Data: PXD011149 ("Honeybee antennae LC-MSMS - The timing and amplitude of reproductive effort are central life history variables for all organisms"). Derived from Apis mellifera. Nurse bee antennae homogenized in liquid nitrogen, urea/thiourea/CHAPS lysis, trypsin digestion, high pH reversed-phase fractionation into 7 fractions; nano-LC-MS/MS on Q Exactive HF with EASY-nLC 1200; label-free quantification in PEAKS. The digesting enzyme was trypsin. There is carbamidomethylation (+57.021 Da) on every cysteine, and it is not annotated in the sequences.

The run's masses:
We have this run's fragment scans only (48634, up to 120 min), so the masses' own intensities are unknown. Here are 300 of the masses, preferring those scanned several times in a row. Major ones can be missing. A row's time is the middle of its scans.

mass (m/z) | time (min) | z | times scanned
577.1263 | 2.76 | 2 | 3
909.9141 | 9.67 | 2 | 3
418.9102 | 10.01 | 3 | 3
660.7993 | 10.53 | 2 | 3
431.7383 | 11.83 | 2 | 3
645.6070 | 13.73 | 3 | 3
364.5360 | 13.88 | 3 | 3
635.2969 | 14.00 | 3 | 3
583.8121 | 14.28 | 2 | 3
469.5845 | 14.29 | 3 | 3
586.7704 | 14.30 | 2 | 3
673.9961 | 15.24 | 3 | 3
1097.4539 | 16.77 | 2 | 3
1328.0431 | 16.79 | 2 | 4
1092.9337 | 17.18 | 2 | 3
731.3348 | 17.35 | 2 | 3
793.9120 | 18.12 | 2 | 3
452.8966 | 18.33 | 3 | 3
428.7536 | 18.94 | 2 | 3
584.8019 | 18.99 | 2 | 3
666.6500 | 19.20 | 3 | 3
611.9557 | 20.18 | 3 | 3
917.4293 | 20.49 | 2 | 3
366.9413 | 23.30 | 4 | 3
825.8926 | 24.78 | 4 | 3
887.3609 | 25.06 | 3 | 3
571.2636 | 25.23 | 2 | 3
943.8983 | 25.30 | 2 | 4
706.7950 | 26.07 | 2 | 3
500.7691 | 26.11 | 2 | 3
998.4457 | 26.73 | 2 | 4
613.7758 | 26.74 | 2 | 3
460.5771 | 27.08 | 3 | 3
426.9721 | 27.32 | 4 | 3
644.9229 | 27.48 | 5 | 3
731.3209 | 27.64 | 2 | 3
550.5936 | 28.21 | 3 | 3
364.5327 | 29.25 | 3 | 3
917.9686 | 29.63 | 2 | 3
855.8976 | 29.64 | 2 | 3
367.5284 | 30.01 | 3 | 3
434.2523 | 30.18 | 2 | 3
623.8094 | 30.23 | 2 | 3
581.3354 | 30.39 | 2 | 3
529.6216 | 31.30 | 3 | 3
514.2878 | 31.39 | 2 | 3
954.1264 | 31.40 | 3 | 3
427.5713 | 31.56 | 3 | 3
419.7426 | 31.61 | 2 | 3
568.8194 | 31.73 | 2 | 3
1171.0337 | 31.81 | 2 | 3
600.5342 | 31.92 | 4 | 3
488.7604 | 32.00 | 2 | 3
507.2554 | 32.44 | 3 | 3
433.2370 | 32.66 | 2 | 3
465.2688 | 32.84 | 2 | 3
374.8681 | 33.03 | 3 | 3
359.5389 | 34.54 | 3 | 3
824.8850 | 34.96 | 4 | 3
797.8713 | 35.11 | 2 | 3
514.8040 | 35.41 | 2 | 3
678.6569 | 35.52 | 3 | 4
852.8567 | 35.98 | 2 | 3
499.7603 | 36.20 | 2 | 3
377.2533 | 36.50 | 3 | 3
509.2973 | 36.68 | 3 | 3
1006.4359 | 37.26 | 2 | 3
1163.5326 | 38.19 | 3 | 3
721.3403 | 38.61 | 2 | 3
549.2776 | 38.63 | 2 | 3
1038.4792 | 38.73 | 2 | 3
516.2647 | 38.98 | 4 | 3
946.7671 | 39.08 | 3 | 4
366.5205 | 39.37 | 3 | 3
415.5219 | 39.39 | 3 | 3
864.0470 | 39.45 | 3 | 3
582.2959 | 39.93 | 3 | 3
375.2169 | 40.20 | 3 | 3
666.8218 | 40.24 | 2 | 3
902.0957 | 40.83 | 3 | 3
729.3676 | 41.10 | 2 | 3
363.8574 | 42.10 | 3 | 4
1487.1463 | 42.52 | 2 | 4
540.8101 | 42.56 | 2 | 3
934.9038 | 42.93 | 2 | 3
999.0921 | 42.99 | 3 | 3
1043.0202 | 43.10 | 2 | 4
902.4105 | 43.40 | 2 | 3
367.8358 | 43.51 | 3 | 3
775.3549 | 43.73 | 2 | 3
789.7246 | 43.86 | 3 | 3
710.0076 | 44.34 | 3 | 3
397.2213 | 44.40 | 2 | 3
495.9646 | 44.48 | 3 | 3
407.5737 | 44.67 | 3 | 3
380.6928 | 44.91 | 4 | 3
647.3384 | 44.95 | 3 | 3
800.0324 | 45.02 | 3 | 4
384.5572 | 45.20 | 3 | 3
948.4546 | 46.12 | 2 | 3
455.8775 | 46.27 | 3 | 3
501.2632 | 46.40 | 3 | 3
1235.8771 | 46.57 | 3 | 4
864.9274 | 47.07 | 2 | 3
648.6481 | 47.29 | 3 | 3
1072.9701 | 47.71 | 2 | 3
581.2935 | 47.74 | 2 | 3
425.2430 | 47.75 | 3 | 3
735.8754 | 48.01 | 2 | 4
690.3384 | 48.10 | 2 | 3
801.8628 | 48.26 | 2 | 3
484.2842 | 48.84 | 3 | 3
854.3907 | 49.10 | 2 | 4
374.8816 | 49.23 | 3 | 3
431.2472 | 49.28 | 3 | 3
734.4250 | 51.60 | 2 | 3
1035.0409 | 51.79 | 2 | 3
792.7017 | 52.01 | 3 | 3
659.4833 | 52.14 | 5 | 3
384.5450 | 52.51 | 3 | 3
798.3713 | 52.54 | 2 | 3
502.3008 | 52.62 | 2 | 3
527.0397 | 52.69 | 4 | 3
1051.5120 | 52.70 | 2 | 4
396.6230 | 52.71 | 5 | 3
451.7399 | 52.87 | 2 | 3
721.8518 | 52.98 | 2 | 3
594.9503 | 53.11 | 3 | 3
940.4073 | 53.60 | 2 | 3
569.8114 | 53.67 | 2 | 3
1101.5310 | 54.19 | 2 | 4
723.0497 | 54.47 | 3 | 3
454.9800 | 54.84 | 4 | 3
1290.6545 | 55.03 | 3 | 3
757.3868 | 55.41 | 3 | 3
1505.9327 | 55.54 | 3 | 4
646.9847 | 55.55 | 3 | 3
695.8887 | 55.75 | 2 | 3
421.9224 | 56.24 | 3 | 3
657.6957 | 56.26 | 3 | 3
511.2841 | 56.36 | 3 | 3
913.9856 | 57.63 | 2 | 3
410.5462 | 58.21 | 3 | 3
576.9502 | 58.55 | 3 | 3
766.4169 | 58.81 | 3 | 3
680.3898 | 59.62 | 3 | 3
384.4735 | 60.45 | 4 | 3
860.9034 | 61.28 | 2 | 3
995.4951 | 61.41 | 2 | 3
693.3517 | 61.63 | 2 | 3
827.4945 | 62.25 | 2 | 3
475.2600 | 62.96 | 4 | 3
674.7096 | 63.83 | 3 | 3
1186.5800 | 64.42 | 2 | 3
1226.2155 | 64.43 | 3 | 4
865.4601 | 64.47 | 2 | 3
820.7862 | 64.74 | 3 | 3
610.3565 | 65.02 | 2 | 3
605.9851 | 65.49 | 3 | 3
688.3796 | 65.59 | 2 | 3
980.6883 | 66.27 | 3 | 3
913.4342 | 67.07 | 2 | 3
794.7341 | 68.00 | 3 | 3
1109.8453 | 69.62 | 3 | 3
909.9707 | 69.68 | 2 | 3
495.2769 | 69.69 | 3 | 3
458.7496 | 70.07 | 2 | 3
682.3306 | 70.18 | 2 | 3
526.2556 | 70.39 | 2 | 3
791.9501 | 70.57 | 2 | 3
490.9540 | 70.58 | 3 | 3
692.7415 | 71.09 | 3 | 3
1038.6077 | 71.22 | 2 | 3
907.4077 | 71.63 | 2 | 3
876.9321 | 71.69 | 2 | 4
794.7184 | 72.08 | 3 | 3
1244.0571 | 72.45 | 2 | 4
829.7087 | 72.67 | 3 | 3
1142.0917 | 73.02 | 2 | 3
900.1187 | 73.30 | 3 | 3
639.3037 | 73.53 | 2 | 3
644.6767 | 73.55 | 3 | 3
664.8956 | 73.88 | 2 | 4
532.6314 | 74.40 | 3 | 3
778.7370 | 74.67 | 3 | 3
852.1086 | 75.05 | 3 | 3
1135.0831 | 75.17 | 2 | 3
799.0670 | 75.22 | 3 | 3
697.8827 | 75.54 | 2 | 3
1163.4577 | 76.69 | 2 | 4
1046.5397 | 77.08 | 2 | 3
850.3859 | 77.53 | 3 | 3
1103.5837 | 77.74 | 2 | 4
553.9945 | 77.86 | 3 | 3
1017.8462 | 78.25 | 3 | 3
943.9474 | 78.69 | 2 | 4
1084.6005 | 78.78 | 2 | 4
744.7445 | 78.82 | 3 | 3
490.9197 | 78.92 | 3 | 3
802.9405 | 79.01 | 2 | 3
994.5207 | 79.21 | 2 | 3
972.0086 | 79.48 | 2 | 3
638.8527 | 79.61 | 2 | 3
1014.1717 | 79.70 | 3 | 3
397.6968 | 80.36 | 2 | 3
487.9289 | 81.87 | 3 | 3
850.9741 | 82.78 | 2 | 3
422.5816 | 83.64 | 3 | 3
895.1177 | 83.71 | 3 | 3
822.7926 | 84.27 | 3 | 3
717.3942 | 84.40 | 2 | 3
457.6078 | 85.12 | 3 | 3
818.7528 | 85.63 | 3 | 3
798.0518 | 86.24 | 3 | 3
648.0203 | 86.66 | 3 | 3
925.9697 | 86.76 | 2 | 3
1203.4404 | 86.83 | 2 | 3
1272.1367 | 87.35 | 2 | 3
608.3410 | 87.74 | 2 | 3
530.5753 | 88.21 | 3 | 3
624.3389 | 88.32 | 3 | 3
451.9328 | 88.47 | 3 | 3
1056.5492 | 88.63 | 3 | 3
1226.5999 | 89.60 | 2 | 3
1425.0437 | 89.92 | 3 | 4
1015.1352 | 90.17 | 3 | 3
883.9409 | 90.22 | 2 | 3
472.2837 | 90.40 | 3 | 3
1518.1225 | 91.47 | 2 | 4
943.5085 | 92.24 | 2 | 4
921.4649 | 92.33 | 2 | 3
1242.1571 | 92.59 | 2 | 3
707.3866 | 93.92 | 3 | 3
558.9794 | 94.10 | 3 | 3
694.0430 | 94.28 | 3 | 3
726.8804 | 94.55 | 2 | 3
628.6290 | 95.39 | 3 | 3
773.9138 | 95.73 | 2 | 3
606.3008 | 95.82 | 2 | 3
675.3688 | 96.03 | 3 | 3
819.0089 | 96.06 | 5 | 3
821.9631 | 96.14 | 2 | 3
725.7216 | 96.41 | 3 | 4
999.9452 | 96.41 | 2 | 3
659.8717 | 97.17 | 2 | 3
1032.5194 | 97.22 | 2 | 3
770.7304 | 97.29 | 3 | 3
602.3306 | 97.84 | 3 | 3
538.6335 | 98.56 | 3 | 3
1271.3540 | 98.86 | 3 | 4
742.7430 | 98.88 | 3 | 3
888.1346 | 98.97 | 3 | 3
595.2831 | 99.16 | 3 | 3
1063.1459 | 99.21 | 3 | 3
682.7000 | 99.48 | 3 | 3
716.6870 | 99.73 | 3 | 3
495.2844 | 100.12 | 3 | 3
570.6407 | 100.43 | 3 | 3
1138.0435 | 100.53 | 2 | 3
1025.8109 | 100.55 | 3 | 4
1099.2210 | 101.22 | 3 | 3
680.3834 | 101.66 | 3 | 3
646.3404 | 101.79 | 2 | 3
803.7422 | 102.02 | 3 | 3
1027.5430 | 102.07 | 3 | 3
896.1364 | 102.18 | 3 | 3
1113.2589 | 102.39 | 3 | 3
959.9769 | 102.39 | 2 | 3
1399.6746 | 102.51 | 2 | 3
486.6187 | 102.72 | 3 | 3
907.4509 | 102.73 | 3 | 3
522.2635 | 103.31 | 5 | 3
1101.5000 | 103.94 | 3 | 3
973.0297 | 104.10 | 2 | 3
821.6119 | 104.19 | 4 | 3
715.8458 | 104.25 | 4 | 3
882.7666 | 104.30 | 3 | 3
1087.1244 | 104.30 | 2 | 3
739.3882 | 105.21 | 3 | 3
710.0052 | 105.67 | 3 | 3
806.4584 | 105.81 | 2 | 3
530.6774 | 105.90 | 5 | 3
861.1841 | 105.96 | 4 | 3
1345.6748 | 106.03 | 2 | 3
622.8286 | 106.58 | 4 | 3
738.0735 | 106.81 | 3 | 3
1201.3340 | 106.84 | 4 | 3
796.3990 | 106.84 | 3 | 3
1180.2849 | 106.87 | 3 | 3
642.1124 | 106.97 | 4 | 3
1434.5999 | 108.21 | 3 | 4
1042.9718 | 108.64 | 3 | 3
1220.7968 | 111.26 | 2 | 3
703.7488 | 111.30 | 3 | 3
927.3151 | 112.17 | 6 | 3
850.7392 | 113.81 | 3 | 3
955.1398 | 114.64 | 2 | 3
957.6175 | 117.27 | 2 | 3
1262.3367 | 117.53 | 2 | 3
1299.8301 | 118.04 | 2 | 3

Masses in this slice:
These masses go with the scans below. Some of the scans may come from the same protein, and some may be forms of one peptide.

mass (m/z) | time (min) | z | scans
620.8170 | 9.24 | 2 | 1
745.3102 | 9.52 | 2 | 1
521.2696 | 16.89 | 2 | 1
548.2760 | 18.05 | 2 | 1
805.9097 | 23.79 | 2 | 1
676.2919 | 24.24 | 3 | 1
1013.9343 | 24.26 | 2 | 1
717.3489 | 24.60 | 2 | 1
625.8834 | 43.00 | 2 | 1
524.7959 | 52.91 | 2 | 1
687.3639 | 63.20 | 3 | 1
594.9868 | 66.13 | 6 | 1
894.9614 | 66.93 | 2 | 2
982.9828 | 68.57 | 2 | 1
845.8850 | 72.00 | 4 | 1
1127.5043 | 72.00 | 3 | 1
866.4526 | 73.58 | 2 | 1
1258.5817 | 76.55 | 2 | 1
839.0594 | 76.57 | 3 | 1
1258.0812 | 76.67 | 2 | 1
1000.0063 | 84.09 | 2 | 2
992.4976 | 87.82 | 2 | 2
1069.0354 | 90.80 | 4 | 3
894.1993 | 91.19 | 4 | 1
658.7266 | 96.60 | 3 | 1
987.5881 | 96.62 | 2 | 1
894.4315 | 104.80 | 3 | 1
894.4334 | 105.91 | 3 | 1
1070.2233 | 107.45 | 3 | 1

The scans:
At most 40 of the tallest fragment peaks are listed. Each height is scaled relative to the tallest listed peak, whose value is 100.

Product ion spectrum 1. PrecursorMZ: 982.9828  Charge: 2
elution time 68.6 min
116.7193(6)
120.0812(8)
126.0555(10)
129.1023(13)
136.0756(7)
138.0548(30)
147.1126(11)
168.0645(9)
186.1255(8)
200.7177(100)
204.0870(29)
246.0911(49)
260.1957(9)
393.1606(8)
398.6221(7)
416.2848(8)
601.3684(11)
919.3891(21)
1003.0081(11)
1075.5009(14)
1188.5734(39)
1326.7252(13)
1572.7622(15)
Matched peaks:
ion	m/z
y1 +K	147.1126
y2 +L	260.1957
y4 +GV	416.2848
y6 +GQ	601.3684
y10	1075.5009
b2 +MN	246.0911
b3 +F	393.1606
y1-H2O	129.1023
imm. F	120.0812
What it could be:
#1 MNFPTSVLCNEAGQGVLK (strong)

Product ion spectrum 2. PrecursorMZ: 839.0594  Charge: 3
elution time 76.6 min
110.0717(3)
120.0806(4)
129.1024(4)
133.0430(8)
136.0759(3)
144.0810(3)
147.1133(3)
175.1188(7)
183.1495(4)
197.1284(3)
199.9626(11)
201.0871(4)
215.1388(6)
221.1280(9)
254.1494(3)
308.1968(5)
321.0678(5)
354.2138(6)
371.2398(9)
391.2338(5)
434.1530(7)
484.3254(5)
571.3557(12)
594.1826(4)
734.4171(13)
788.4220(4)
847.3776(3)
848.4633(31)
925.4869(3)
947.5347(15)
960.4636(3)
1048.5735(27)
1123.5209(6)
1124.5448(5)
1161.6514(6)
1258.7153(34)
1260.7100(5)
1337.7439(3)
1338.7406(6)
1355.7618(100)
Matched peaks:
ion	m/z
y1 +R	175.1188
y3 +PV	371.2398
y4 +L	484.3254
y5 +S	571.3557
y6 +Y	734.4171
y7 +N	848.4633
y8 +V	947.5347
y9 +T	1048.5735
y10 +L	1161.6514
y11 +P	1258.7153
y12 +P	1355.7618
y3-NH3	354.2138
y12-H2O	1337.7439
y12-NH3	1338.7406
a2	221.1280
int(PV)	197.1284
int(LT)	215.1388
int(PPL)	308.1968
int(CC)	321.0678
int(CCL)	434.1530
int(CCLC)	594.1826
imm. F	120.0806
imm. C(cam)	133.0430
imm. Y	136.0759
What it could be:
#1 TFCCLCCGTPPLTVNYSLPVR (very strong)

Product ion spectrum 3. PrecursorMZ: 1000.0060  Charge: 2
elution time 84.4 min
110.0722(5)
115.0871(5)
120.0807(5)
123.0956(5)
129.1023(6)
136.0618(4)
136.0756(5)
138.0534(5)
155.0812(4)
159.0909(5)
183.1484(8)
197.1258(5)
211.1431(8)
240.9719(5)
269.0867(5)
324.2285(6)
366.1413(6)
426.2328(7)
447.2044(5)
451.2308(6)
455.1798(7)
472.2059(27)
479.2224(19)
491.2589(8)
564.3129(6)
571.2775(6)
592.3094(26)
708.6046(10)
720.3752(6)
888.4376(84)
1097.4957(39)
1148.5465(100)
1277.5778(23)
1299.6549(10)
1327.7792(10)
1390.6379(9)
Matched peaks:
ion	m/z
y4	491.2589
y7 +PNW	888.4376
y9 +PY	1148.5465
y10 +E	1277.5778
y1-H2O	129.1023
b6-NH3	479.2224
b7-NH3	592.3094
int(GP)	155.0812
int(PL-CO)	183.1484
int(PL)	211.1431
int(PLL)	324.2285
imm. Y	136.0756
imm. W	159.0909
What it could be:
#1 IGNGGPLLEPYPNWSWAK (weak)

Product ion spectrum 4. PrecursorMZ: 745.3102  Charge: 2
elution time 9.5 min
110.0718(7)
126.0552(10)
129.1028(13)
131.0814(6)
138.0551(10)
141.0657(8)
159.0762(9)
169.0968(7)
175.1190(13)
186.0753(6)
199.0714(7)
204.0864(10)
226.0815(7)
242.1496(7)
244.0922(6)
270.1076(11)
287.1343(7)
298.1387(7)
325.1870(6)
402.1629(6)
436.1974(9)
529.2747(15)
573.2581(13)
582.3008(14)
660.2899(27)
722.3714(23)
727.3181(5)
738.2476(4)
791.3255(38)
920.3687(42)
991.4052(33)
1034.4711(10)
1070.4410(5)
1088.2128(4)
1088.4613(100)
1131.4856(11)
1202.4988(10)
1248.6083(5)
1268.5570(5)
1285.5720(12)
Matched peaks:
ion	m/z
y1 +R	175.1190
y3 +TC	436.1974
y4 +H	573.2581
y5 +S	660.2899
y6 +M	791.3255
y7 +E	920.3687
y8 +A	991.4052
y9 +P	1088.4613
y10 +N	1202.4988
b2 +AS	159.0762
b4 +EN	402.1629
y9-H2O	1070.4410
b2-H2O	141.0657
b3-H2O	270.1076
a2	131.0814
int(PA)	169.0968
int(EN-H2O)	226.0815
int(EN)	244.0922
int(PAE)	298.1387
imm. H	110.0718
What it could be:
#1 ASENPAEMSHTCR (very strong)

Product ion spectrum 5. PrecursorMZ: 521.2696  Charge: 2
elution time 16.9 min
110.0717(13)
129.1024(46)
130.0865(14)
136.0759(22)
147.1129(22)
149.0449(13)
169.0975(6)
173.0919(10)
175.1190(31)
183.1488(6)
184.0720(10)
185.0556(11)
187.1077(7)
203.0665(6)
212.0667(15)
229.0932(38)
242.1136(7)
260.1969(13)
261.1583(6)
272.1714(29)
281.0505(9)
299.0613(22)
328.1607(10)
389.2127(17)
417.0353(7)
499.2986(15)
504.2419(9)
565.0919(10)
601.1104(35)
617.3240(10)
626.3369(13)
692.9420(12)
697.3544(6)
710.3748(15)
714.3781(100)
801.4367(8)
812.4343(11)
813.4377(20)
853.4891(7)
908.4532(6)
Matched peaks:
ion	m/z
y1 +R	175.1190
y3 +VD	389.2127
y4 +D	504.2419
y5 +I	617.3240
y6 +P	714.3781
y7 +V	813.4377
b2 +NN	229.0932
b3 +V	328.1607
y6-NH3	697.3544
b2-NH3	212.0667
What it could be:
#1 NNVPIDVDR (very strong)

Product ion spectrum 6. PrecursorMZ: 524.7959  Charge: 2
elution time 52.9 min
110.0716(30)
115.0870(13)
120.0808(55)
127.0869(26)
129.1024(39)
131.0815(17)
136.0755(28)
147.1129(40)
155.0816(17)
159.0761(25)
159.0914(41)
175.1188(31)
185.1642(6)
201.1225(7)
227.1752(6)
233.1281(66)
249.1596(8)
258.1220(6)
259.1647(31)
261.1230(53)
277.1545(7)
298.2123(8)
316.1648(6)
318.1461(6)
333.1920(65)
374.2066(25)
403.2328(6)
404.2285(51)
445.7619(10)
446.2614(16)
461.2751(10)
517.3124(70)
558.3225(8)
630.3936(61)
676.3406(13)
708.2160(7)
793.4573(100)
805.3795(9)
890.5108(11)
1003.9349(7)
Matched peaks:
ion	m/z
y1 +K	147.1129
y2 +W	333.1920
y3 +A	404.2285
y4 +L	517.3124
y5 +I	630.3936
y6 +Y	793.4573
y7 +P	890.5108
y7^2+	445.7619
b2 +TG	159.0761
y1-H2O	129.1024
y2-NH3	316.1648
a2	131.0815
int(GP-CO)	127.0869
int(GP)	155.0816
int(IL)	227.1752
int(PY-CO)	233.1281
int(YI-CO)	249.1596
int(AW)	258.1220
int(PY)	261.1230
int(YI)	277.1545
int(ILA)	298.2123
int(GPY)	318.1461
int(PYI)	374.2066
int(YILA)	461.2751
imm. Y	136.0755
imm. W	159.0914
What it could be:
#1 TGPYILAWK (very strong)

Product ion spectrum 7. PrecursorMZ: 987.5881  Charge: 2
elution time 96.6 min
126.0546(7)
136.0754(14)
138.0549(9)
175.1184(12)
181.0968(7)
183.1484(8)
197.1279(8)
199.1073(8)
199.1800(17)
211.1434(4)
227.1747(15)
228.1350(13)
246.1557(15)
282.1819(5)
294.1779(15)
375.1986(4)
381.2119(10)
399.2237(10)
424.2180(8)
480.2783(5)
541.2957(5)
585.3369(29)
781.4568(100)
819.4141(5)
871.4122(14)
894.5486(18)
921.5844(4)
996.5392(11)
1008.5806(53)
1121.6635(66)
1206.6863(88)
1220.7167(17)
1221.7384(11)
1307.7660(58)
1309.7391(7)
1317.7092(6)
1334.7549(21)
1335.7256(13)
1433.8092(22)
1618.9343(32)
Matched peaks:
ion	m/z
y1 +R	175.1184
y2 +A	246.1557
y3 +E	375.1986
y5 +PI	585.3369
y7 +PV	781.4568
y8 +L	894.5486
y9 +N	1008.5806
y10 +L	1121.6635
y12 +SV	1307.7660
y15 +PTL	1618.9343
b2 +IL	227.1747
a2	199.1800
int(PT-H2O)	181.0968
int(LP-CO)	183.1484
int(PV)	197.1279
int(PT)	199.1073
int(LP)	211.1434
int(LN)	228.1350
int(PVP)	294.1779
int(PTLS)	399.2237
What it could be:
#1 ILEPTLSVLNLPVPIEAR (very strong)

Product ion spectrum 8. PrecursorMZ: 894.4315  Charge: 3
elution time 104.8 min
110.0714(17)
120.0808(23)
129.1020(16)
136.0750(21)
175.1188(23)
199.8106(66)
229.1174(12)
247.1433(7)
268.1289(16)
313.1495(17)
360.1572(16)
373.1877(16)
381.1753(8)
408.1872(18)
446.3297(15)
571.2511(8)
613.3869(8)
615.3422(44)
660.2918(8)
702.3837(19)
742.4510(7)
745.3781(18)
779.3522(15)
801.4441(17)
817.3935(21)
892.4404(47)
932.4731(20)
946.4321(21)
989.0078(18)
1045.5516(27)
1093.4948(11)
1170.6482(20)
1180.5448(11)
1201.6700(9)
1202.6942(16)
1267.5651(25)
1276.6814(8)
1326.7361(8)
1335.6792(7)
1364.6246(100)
Matched peaks:
ion	m/z
y1 +R	175.1188
y5	615.3422
y7 +SD	817.3935
y8 +E	946.4321
y9 +F	1093.4948
y10 +S	1180.5448
y11 +S	1267.5651
y12 +P	1364.6246
b6	779.3522
b7 +L	892.4404
int(PTN)	313.1495
int(PFQ)	373.1877
imm. H	110.0714
imm. F	120.0808
What it could be:
#1 FPFQCVLPTNLPSSFESDFGHVR (strong)

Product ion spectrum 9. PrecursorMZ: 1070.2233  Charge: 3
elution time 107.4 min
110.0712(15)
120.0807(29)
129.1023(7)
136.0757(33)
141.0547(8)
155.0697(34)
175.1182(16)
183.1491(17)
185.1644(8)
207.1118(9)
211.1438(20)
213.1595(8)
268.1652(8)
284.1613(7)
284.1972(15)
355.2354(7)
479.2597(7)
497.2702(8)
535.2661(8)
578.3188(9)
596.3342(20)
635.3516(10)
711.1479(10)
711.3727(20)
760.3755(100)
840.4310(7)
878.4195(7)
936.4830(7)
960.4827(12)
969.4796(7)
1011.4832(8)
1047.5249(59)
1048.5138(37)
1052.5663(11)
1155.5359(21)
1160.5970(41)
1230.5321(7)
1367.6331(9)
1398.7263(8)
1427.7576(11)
Matched peaks:
ion	m/z
y1 +R	175.1182
y4 +SLC	535.2661
y6 +PQ	760.3755
y8 +SL	960.4827
y9 +S	1047.5249
y10 +I	1160.5970
y13 +GPI	1427.7576
b2 +LV	213.1595
b3 +A	284.1972
b4 +A	355.2354
a2	185.1644
int(PL-CO)	183.1491
int(PL)	211.1438
int(GPI)	268.1652
imm. F	120.0807
imm. Y	136.0757
What it could be:
#1 LVAAPLFELYDNSQGYGPIISSLPQSLCR (strong)

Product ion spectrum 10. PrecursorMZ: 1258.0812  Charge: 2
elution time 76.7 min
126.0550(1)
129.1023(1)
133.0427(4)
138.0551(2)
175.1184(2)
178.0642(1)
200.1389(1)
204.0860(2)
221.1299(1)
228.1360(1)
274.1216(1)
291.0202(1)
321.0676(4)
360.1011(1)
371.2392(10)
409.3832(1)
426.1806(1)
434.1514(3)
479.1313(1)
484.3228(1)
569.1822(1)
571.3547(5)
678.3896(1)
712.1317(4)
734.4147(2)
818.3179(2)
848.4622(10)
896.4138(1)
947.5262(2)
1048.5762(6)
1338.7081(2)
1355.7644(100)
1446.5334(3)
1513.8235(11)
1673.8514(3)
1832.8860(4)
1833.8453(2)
The same neutral mass as scan 2, at another charge and at about the same time. Shared peaks include that scan's y3, y4, y5, y6, y7, y8, y9 and y12.
Matched peaks:
ion	m/z
y1 +R	175.1184
y3 +PV	371.2392
y4 +L	484.3228
y5 +S	571.3547
y6 +Y	734.4147
y7 +N	848.4622
y8 +V	947.5262
y9 +T	1048.5762
y12 +PPL	1355.7644
y12^2+	678.3896
y14 +GT	1513.8235
y15 +C	1673.8514
b4	569.1822
a2	221.1299
int(CL)	274.1216
int(CC)	321.0676
int(CCL)	434.1514
imm. C(cam)	133.0427
What it could be:
#1 TFCCLCCGTPPLTVNYSLPVR (very strong)

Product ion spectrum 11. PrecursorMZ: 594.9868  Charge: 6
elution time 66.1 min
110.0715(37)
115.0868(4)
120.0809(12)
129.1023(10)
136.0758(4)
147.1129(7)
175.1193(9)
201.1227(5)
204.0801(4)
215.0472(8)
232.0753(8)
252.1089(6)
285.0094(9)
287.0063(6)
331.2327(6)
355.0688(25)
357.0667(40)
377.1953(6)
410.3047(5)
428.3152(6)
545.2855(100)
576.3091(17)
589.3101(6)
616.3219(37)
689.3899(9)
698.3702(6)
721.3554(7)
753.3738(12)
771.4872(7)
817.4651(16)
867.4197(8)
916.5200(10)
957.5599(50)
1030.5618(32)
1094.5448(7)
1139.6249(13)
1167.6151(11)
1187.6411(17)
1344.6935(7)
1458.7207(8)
Matched peaks: no ion series assigned
What it could be: none found

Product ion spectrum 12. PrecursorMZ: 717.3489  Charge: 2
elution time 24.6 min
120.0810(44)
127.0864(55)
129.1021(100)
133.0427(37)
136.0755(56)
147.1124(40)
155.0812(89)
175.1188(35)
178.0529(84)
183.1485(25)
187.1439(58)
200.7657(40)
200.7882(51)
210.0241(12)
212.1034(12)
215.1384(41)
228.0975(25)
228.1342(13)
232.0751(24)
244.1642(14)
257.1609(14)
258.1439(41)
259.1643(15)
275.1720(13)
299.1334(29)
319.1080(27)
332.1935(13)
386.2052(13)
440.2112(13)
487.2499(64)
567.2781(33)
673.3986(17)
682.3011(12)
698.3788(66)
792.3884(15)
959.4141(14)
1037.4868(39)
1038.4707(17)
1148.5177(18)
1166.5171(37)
Matched peaks:
ion	m/z
y1 +K	147.1124
y2 +Q	275.1720
y4 +YE	567.2781
y5 +D	682.3011
y10	1037.4868
y11 +E	1166.5171
b2 +GP	155.0812
y1-H2O	129.1021
y2-H2O	257.1609
y2-NH3	258.1439
y3-H2O	386.2052
y11-H2O	1148.5177
a2	127.0864
int(GGI)	228.1342
imm. Y	136.0755
What it could be:
#1 GPIEGGGIADYEQK (very strong)

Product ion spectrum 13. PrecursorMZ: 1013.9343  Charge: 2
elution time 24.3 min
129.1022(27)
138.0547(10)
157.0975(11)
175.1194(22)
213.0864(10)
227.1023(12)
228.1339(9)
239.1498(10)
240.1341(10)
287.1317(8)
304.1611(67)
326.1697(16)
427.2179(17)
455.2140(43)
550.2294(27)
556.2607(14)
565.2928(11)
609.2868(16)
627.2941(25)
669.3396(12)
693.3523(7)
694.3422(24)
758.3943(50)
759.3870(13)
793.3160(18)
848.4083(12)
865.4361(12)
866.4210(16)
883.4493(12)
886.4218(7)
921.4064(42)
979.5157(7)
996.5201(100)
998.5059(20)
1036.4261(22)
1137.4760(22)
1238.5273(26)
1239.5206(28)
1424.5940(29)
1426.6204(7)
Matched peaks:
ion	m/z
y1 +R	175.1194
y2 +E	304.1611
y4 +MD	550.2294
y6 +QD	793.3160
y7 +K	921.4064
y8 +D	1036.4261
y9 +T	1137.4760
y10 +T	1238.5273
y11 +W	1424.5940
b2 +GV	157.0975
b3 +A	228.1339
y2-NH3	287.1317
a2	129.1022
y10 isotope	1239.5206
What it could be:
#1 GVANTCWTTDKQDMDER (very strong)

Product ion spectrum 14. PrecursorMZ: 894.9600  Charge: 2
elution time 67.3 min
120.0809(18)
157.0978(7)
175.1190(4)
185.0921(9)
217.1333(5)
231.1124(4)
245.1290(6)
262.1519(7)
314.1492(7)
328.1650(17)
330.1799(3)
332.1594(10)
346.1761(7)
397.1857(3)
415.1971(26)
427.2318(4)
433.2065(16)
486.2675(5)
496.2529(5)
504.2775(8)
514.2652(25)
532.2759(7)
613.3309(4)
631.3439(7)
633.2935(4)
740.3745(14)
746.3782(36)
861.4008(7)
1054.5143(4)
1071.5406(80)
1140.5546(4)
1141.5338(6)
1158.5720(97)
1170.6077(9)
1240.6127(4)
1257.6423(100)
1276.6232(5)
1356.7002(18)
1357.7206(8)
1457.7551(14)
Matched peaks:
ion	m/z
y1 +R	175.1190
y2 +S	262.1519
y5 +NQE	633.2935
y6 +L	746.3782
y7 +D	861.4008
y9 +PL	1071.5406
y10 +S	1158.5720
y11 +V	1257.6423
y12 +V	1356.7002
y13 +T	1457.7551
b2 +SP	185.0921
b3 +F	332.1594
b4 +T	433.2065
b5 +V	532.2759
b6 +V	631.3439
y9-NH3	1054.5143
y10-H2O	1140.5546
y11-NH3	1240.6127
b3-H2O	314.1492
b4-H2O	415.1971
b5-H2O	514.2652
b6-H2O	613.3309
a2	157.0978
a5	504.2775
int(PF-CO)	217.1333
int(PF)	245.1290
int(PFT-H2O)	328.1650
int(PFT)	346.1761
imm. F	120.0809
What it could be:
#1 SPFTVVSPLDLNQESR (very strong)

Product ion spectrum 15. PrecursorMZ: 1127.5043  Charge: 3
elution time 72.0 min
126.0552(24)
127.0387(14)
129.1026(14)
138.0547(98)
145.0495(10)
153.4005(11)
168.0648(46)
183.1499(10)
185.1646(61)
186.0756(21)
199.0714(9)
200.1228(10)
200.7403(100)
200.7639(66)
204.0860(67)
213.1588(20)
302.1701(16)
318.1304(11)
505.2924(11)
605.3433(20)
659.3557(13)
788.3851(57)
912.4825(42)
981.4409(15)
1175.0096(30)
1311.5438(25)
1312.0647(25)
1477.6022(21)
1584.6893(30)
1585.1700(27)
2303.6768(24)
Matched peaks:
ion	m/z
y6	659.3557
y7 +E	788.3851
y20^2+	1175.0096
y22^2+ +CL	1311.5438
y27^2+	1584.6893
b2 +IV	213.1588
a2	185.1646
int(SET)	318.1304
What it could be:
#1 IVSETTQCLEMEAEEREEEALDEGAVEQR (weak)

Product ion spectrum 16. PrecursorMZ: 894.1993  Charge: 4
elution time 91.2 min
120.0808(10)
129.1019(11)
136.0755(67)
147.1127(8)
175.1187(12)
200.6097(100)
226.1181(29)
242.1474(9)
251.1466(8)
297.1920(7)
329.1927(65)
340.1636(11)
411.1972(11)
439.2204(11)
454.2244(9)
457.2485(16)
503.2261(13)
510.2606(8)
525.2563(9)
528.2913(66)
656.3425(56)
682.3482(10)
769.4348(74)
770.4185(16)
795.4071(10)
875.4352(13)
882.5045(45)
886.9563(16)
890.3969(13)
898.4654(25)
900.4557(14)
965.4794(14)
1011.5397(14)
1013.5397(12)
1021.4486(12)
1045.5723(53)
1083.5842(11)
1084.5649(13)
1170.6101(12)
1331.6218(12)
Matched peaks:
ion	m/z
y1 +R	175.1187
y3 +PG	329.1927
y4 +Q	457.2485
y5 +A	528.2913
y6 +Q	656.3425
y7 +L	769.4348
y8 +I	882.5045
y9 +Y	1045.5723
b7	682.3482
a3	242.1474
int(PQ)	226.1181
int(PQGQ)	411.1972
int(PGGLE)	454.2244
int(YPQN)	503.2261
int(PQGQV)	510.2606
imm. Y	136.0755
What it could be:
#1 ATPQGQVLTSPGYPQNYPGGLECLYILQAQPGR (strong)

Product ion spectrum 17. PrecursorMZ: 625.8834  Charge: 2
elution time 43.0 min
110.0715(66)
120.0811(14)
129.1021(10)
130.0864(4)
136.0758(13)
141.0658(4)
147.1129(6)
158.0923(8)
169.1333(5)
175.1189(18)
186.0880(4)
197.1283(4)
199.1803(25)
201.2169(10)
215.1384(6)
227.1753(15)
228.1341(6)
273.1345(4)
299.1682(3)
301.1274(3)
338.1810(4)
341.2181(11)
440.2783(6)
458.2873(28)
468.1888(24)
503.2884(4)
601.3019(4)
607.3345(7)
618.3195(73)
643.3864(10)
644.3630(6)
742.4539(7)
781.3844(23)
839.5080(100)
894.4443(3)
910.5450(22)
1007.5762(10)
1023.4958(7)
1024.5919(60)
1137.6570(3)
Matched peaks:
ion	m/z
y1 +R	175.1189
y5	643.3864
y6 +V	742.4539
y7 +P	839.5080
y8 +A	910.5450
y9 +N	1024.5919
b2 +IL	227.1753
b3 +N	341.2181
y1-NH3	158.0923
a2	199.1803
int(PV-CO)	169.1333
int(NA)	186.0880
int(PV)	197.1283
int(LN)	228.1341
int(LNA)	299.1682
What it could be:
#1 ILNAPVNQLIR (very strong)

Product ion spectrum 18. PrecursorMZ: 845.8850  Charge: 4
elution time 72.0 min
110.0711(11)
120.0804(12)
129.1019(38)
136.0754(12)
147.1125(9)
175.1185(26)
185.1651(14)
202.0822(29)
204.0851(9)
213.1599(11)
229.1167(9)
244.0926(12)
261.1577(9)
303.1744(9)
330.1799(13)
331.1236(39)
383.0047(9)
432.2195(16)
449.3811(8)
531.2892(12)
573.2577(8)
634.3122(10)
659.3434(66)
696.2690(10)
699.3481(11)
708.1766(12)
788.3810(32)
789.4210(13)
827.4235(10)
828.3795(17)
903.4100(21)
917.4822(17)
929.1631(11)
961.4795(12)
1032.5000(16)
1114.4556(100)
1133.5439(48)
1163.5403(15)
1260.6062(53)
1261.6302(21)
Matched peaks:
ion	m/z
y1 +R	175.1185
y2 +Q	303.1744
y3 +E	432.2195
y4 +V	531.2892
y6 +GA	659.3434
y6^2+	330.1799
y7 +E	788.3810
y8 +D	903.4100
b2 +IV	213.1599
b9	1032.5000
a2	185.1651
What it could be:
#1 IVSETTQCLEMEAEEREEEALDEGAVEQR (strong)

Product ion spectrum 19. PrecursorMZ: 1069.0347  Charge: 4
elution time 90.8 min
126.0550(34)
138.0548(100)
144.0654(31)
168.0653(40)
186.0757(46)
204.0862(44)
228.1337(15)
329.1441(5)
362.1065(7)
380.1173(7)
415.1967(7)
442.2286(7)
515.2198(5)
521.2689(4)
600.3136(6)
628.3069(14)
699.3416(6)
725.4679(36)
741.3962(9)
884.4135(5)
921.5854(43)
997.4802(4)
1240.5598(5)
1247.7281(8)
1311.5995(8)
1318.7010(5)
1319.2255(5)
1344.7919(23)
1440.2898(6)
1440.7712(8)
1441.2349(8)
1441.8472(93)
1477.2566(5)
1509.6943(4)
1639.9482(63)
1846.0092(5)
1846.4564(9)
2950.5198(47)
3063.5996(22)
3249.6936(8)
Matched peaks: no ion series assigned
What it could be: none found

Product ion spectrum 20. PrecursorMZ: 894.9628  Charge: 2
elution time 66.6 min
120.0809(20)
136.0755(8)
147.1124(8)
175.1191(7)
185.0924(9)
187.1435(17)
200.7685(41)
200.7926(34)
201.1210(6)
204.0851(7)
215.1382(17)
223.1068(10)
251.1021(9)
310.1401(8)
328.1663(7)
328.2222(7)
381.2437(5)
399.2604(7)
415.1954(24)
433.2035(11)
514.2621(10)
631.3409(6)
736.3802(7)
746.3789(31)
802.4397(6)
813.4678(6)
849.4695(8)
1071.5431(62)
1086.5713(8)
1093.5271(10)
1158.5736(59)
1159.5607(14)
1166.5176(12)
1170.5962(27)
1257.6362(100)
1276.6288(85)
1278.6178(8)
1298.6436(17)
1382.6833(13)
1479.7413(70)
Same precursor as scan 14. The peaks in common include scan 14's b2, b4, b6, y1, y6, y9, y10 and y11.
Matched peaks:
ion	m/z
y1 +R	175.1191
y6	746.3789
y9 +PLD	1071.5431
y10 +S	1158.5736
y11 +V	1257.6362
b2 +SP	185.0924
b4 +FT	433.2035
b6 +VV	631.3409
b4-H2O	415.1954
b5-H2O	514.2621
imm. F	120.0809
What it could be:
#1 SPFTVVSPLDLNQESR (strong)

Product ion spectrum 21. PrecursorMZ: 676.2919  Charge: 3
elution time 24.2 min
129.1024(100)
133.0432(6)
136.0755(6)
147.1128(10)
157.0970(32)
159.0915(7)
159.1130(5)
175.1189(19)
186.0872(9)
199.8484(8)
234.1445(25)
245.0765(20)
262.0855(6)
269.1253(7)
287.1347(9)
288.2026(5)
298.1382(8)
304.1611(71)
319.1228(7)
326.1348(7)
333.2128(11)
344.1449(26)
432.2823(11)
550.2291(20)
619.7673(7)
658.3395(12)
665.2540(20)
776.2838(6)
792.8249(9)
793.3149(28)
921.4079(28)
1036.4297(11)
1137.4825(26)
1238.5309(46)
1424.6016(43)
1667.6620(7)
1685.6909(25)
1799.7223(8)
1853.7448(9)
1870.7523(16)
Same neutral mass as scan 13, in a different charge state and at about the same time. Recurring here: that scan's y2, y4, y6, y7, y8, y9, y10 and y11.
Matched peaks:
ion	m/z
y1 +R	175.1189
y2 +E	304.1611
y4 +MD	550.2291
y5 +D	665.2540
y6 +Q	793.3149
y7 +K	921.4079
y8 +D	1036.4297
y9 +T	1137.4825
y10 +T	1238.5309
y10^2+	619.7673
y11 +W	1424.6016
y12^2+ +C	792.8249
y13 +T	1685.6909
y14 +N	1799.7223
y15 +A	1870.7523
b2 +GV	157.0970
y2-NH3	287.1347
y6-NH3	776.2838
y13-H2O	1667.6620
y15-NH3	1853.7448
a2	129.1024
int(AN)	186.0872
int(DE)	245.0765
int(TC)	262.0855
imm. C(cam)	133.0432
imm. W	159.0915
What it could be:
#1 GVANTCWTTDKQDMDER (very strong)

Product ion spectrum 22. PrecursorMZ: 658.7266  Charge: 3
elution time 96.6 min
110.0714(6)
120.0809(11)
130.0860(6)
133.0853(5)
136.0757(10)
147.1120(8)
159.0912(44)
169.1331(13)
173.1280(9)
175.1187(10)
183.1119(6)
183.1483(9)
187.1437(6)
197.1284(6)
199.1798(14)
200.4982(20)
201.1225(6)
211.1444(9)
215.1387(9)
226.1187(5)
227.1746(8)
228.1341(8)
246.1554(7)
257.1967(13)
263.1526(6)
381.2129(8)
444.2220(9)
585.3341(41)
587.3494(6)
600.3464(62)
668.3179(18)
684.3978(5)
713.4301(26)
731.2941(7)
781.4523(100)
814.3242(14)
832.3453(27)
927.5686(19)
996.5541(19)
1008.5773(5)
Same neutral mass as scan 7, at another charge and at about the same time. The peaks in common include that scan's b2, y1, y2, y5, y7 and y9.
Matched peaks:
ion	m/z
y1 +R	175.1187
y2 +A	246.1554
y5 +PIE	585.3341
y6 +V	684.3978
y7 +P	781.4523
y9 +NL	1008.5773
b2 +IL	227.1746
a2	199.1798
What it could be:
#1 ILEPTLSVLNLPVPIEAR (strong)

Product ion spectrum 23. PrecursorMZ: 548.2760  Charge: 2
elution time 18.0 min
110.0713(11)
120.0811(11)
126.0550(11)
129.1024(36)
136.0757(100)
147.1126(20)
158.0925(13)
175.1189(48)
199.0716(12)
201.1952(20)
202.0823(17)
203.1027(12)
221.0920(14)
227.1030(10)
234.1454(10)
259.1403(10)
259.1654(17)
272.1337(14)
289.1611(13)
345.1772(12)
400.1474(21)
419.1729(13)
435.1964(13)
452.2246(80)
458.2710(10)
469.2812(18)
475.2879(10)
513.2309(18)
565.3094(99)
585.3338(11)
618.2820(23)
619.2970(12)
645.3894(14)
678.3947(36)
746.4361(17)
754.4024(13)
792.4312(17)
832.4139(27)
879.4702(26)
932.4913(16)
Matched peaks:
ion	m/z
y1 +R	175.1189
y2 +N	289.1611
y3 +Y	452.2246
y4 +L	565.3094
y5 +L	678.3947
y6 +N	792.4312
y7 +S	879.4702
y1-NH3	158.0925
y2-NH3	272.1337
y3-NH3	435.1964
b2-H2O	199.0716
b4-H2O	400.1474
b5-H2O	513.2309
int(SN)	202.0823
imm. Y	136.0757
What it could be:
#1 ESSNLLYNR (very strong)

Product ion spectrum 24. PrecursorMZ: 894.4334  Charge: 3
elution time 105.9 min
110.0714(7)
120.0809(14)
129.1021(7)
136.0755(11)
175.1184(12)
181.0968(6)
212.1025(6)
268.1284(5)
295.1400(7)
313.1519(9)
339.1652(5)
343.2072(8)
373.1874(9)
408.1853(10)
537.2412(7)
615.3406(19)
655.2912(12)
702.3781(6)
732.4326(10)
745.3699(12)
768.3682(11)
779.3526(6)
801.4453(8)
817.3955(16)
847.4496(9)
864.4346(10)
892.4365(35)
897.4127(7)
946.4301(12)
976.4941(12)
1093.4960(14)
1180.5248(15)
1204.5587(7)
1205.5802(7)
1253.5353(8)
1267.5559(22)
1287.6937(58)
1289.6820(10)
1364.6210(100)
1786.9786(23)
Same precursor as scan 8. Shared peaks include scan 8's y1, y5, y7, y8, y9, y10, y11 and y12.
Matched peaks:
ion	m/z
y1 +R	175.1184
y5	615.3406
y7 +SD	817.3955
y8 +E	946.4301
y9 +F	1093.4960
y10 +S	1180.5248
y11 +S	1267.5559
y12 +P	1364.6210
b6	779.3526
b7 +L	892.4365
b10 +PTN	1204.5587
int(PTN-H2O)	295.1400
int(PTN)	313.1519
int(PFQ)	373.1874
int(PFQCVL)	745.3699
imm. H	110.0714
imm. F	120.0809
What it could be:
#1 FPFQCVLPTNLPSSFESDFGHVR (very strong)

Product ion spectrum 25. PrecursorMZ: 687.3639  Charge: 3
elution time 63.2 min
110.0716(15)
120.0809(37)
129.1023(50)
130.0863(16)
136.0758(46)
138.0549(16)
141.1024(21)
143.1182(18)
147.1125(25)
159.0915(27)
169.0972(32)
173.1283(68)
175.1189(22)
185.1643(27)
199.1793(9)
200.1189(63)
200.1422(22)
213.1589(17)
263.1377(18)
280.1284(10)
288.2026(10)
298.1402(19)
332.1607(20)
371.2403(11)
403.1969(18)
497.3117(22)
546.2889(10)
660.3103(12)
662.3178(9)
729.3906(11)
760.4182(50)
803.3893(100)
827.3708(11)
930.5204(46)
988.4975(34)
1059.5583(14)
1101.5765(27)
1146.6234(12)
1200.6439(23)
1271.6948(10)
Matched peaks:
ion	m/z
y1 +K	147.1125
y7	803.3893
y9 +GK	988.4975
y10 +L	1101.5765
y11 +V	1200.6439
y12 +A	1271.6948
y13^2+ +W	729.3906
y1-H2O	129.1023
y1-NH3	130.0863
a2	173.1283
int(PAY)	332.1607
int(PAYA)	403.1969
int(PAYAWA)	660.3103
imm. Y	136.0758
imm. W	159.0915
What it could be:
#1 SLPAYAWAVLGKPQSENTK (strong)

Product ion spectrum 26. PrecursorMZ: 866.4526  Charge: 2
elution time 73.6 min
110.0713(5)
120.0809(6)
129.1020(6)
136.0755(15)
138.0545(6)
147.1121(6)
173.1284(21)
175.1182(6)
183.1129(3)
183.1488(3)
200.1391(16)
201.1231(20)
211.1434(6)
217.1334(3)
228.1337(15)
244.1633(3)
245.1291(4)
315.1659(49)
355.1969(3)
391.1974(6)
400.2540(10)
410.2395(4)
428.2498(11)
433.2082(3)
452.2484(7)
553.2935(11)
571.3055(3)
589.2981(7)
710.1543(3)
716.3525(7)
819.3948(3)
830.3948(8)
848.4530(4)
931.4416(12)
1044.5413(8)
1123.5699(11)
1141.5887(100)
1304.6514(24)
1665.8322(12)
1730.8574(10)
Matched peaks:
ion	m/z
y1 +K	147.1121
y4 +FGT	452.2484
y5 +T	553.2935
y6 +Y	716.3525
y7 +N	830.3948
y8 +T	931.4416
y9 +L	1044.5413
y10 +P	1141.5887
y10^2+	571.3055
y11 +Y	1304.6514
b2 +TV	201.1231
b3 +N	315.1659
b4 +L	428.2498
y1-H2O	129.1020
y10-H2O	1123.5699
b2-H2O	183.1129
b4-H2O	410.2395
a2	173.1284
a4	400.2540
int(PL-CO)	183.1488
int(NL-CO)	200.1391
int(PL)	211.1434
int(NL)	228.1337
int(NLY)	391.1974
int(PLTNY)	589.2981
imm. F	120.0809
imm. Y	136.0755
What it could be:
#1 TVNLYPLTNYTFGTK (very strong)

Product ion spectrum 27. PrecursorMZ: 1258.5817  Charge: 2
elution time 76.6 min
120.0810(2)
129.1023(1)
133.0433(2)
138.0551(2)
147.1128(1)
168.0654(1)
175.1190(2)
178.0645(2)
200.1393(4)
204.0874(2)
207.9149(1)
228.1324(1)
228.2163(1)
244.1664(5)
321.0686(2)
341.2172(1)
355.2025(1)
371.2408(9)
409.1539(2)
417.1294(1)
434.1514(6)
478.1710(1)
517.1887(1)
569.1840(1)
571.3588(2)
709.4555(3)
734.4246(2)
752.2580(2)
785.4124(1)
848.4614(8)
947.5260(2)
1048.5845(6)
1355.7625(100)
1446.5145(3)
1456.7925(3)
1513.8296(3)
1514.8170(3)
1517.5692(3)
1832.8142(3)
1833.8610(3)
Matched peaks:
ion	m/z
y1 +R	175.1190
y3 +PV	371.2408
y5 +SL	571.3588
y6 +Y	734.4246
y7 +N	848.4614
y8 +V	947.5260
y9 +T	1048.5845
y12 +PPL	1355.7625
y13 +T	1456.7925
y14 +G	1513.8296
b3 +TFC	409.1539
b4 +C	569.1840
int(CC)	321.0686
int(CCL)	434.1514
imm. F	120.0810
imm. C(cam)	133.0433
What it could be:
#1 TFCCLCCGTPPLTVNYSLPVR as its M+1 isotope (very strong)

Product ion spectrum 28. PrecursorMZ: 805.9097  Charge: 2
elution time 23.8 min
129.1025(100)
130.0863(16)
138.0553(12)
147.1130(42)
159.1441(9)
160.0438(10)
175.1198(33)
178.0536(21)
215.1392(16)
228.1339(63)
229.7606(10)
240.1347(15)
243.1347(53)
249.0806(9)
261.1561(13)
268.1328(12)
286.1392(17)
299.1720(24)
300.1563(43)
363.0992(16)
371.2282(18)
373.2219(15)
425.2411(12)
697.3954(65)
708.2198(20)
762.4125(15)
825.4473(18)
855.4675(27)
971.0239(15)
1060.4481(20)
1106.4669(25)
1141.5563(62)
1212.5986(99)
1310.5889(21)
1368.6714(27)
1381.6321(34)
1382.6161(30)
Matched peaks:
ion	m/z
y1 +R	175.1198
y3 +TP	373.2219
y6 +PNL	697.3954
y8 +AS	855.4675
y11 +GND	1141.5563
y12 +A	1212.5986
y14 +GV	1368.6714
b2 +IE	243.1347
b3 +G	300.1563
a2	215.1392
int(NL)	228.1339
int(EGV)	286.1392
What it could be:
#1 IEGVAGNDASPNLTPR (very strong)

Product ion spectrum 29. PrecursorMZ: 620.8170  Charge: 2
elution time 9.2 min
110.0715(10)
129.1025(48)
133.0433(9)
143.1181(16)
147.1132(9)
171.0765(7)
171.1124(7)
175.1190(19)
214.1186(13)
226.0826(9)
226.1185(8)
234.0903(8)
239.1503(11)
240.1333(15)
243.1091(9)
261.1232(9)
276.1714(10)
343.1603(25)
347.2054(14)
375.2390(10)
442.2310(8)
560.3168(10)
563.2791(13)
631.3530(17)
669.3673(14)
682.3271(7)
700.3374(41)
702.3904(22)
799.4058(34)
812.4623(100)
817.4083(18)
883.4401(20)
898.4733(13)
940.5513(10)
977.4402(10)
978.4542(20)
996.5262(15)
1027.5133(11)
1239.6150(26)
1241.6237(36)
Matched peaks:
ion	m/z
y1 +R	175.1190
y3 +TA	347.2054
y5 +TD	563.2791
y6 +H	700.3374
y7 +V	799.4058
y8 +V	898.4733
y9 +E	1027.5133
b2 +VN	214.1186
b3 +E	343.1603
b4 +V	442.2310
y6-H2O	682.3271
b9-NH3	978.4542
imm. H	110.0715
What it could be:
#1 VNEVVHTDTAR (very strong)

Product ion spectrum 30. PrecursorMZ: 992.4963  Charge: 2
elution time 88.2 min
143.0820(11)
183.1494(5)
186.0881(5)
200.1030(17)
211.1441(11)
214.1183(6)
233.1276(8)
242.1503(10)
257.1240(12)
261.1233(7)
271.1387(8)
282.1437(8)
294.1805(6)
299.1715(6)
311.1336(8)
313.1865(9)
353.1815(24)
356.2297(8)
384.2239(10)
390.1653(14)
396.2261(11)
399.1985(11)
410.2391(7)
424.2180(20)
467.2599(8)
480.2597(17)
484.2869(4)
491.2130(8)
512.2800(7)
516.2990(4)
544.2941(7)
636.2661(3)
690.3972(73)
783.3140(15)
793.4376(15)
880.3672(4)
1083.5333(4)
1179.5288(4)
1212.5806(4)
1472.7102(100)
Matched peaks:
ion	m/z
y2 +FK	294.1805
y3 +W	480.2597
y5 +PL	690.3972
y9	1212.5806
y11 +PY	1472.7102
b2 +AA	143.0820
b3 +A	214.1183
b5 +QG	399.1985
b6 +L	512.2800
a6	484.2869
int(LP-CO)	183.1494
int(QG)	186.0881
int(AQ)	200.1030
int(LP)	211.1441
int(PY-CO)	233.1276
int(AQG)	257.1240
int(PY)	261.1233
int(AAQ)	271.1387
int(QGL)	299.1715
int(PYE)	390.1653
int(QGLP)	396.2261
int(PYET)	491.2130
int(PLWF)	544.2941
int(PYETYE)	783.3140
What it could be:
#1 AAAQGLPYETYEPLWFK (very strong)

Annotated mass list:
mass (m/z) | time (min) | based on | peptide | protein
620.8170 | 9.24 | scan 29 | VNEVVHTDTAR | Uncharacterized protein LOC409665 isoform X1 (A0A7M7MUX1)
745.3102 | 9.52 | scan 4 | ASENPAEMSHTCR | Oxysterol-binding protein 1 isoform X1 (A0A7M7GR77)
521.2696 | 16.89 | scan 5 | NNVPIDVDR | Mrjp9
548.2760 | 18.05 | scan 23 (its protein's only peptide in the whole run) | ESSNLLYNR | Haloacid dehalogenase-like hydrolase domain-containing protein 2 (A0A7M7R4S4) (rests on one peptide)
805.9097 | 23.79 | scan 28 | IEGVAGNDASPNLTPR | Uncharacterized protein LOC409665 isoform X1 (A0A7M7MUX1)
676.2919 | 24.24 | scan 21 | GVANTCWTTDKQDMDER | Arrestin domain-containing protein 17 (A0A7M7FYT4)
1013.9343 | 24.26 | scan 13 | GVANTCWTTDKQDMDER | Arrestin domain-containing protein 17 (A0A7M7FYT4)
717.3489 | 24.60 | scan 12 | GPIEGGGIADYEQK | Arrestin domain-containing protein 17 (A0A7M7FYT4)
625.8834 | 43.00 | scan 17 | ILNAPVNQLIR | Mrjp9
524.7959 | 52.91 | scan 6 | TGPYILAWK | Oxysterol-binding protein 1 isoform X1 (A0A7M7GR77)
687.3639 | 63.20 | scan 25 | SLPAYAWAVLGKPQSENTK | Sushi, von Willebrand factor type A, EGF and pentraxin domain-containing protein 1 isoform X1 (A0A7M7MM09)
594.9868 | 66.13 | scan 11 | unassigned | -
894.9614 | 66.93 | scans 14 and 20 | SPFTVVSPLDLNQESR | Arrestin domain-containing protein 17 (A0A7M7FYT4)
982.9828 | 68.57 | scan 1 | MNFPTSVLCNEAGQGVLK | Sushi, von Willebrand factor type A, EGF and pentraxin domain-containing protein 1 isoform X1 (A0A7M7MM09)
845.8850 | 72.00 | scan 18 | IVSETTQCLEMEAEEREEEALDEGAVEQR | Uncharacterized protein LOC409665 isoform X1 (A0A7M7MUX1)
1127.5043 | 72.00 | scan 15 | IVSETTQCLEMEAEEREEEALDEGAVEQR (uncertain) | Uncharacterized protein LOC409665 isoform X1 (A0A7M7MUX1), if the peptide is right
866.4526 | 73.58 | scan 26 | TVNLYPLTNYTFGTK | Cleavage and polyadenylation specificity factor subunit 5 (A0A7M7R8D3)
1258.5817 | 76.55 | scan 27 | TFCCLCCGTPPLTVNYSLPVR as its M+1 isotope | Arrestin domain-containing protein 17 (A0A7M7FYT4)
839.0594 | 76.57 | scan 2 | TFCCLCCGTPPLTVNYSLPVR | Arrestin domain-containing protein 17 (A0A7M7FYT4)
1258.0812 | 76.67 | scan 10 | TFCCLCCGTPPLTVNYSLPVR | Arrestin domain-containing protein 17 (A0A7M7FYT4)
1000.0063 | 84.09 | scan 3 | IGNGGPLLEPYPNWSWAK (uncertain) | Mrjp9, if the peptide is right
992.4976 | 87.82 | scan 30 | AAAQGLPYETYEPLWFK | Oxysterol-binding protein 1 isoform X1 (A0A7M7GR77)
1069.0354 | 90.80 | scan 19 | unassigned | -
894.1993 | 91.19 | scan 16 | ATPQGQVLTSPGYPQNYPGGLECLYILQAQPGR | Sushi, von Willebrand factor type A, EGF and pentraxin domain-containing protein 1 isoform X1 (A0A7M7MM09)
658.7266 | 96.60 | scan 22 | ILEPTLSVLNLPVPIEAR | Sushi, von Willebrand factor type A, EGF and pentraxin domain-containing protein 1 isoform X1 (A0A7M7MM09)
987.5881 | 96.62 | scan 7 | ILEPTLSVLNLPVPIEAR | Sushi, von Willebrand factor type A, EGF and pentraxin domain-containing protein 1 isoform X1 (A0A7M7MM09)
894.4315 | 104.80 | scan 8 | FPFQCVLPTNLPSSFESDFGHVR | Arrestin domain-containing protein 17 (A0A7M7FYT4)
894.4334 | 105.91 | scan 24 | FPFQCVLPTNLPSSFESDFGHVR | Arrestin domain-containing protein 17 (A0A7M7FYT4)
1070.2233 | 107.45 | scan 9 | LVAAPLFELYDNSQGYGPIISSLPQSLCR | Cleavage and polyadenylation specificity factor subunit 5 (A0A7M7R8D3)

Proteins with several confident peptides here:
- Scans 1, 7, 16, 22 and 25: 4 peptides of Sushi, von Willebrand factor type A, EGF and pentraxin domain-containing protein 1 isoform X1 (LOC412825, A0A7M7MM09). These scans cover residues 323-355, 930-947, 2686-2704 and 2954-2971 of its 3564 residues.
- Scans 2, 8, 10, 12, 13, 14, 20, 21, 24 and 27: 5 peptides of Arrestin domain-containing protein 17 (724328, A0A7M7FYT4). These scans cover residues 46-62, 103-125, 144-159, 171-191 and 248-261 of its 393 residues.
- Scans 4, 6 and 30: 3 peptides of Oxysterol-binding protein 1 isoform X1 (LOC408952, A0A7M7GR77). These scans cover residues 89-101, 685-693 and 768-784 of its 818 residues.
- Scans 5 and 17: 2 peptides of Major royal jelly protein 9 (Mrjp9, A0A7M6W880). These scans cover residues 64-72 and 397-407 of its 423 residues. Scan 3 may belong here too.
- Scans 9 and 26: 2 peptides of Cleavage and polyadenylation specificity factor subunit 5 (552140, A0A7M7R8D3). These scans cover residues 37-51 and 194-222 of its 228 residues.
- Scans 18, 28 and 29: 3 peptides of Uncharacterized protein LOC409665 isoform X1 (LOC409665, A0A7M7MUX1). These scans cover residues 599-627, 686-701 and 1349-1359 of its 1625 residues. Scan 15 may belong here too.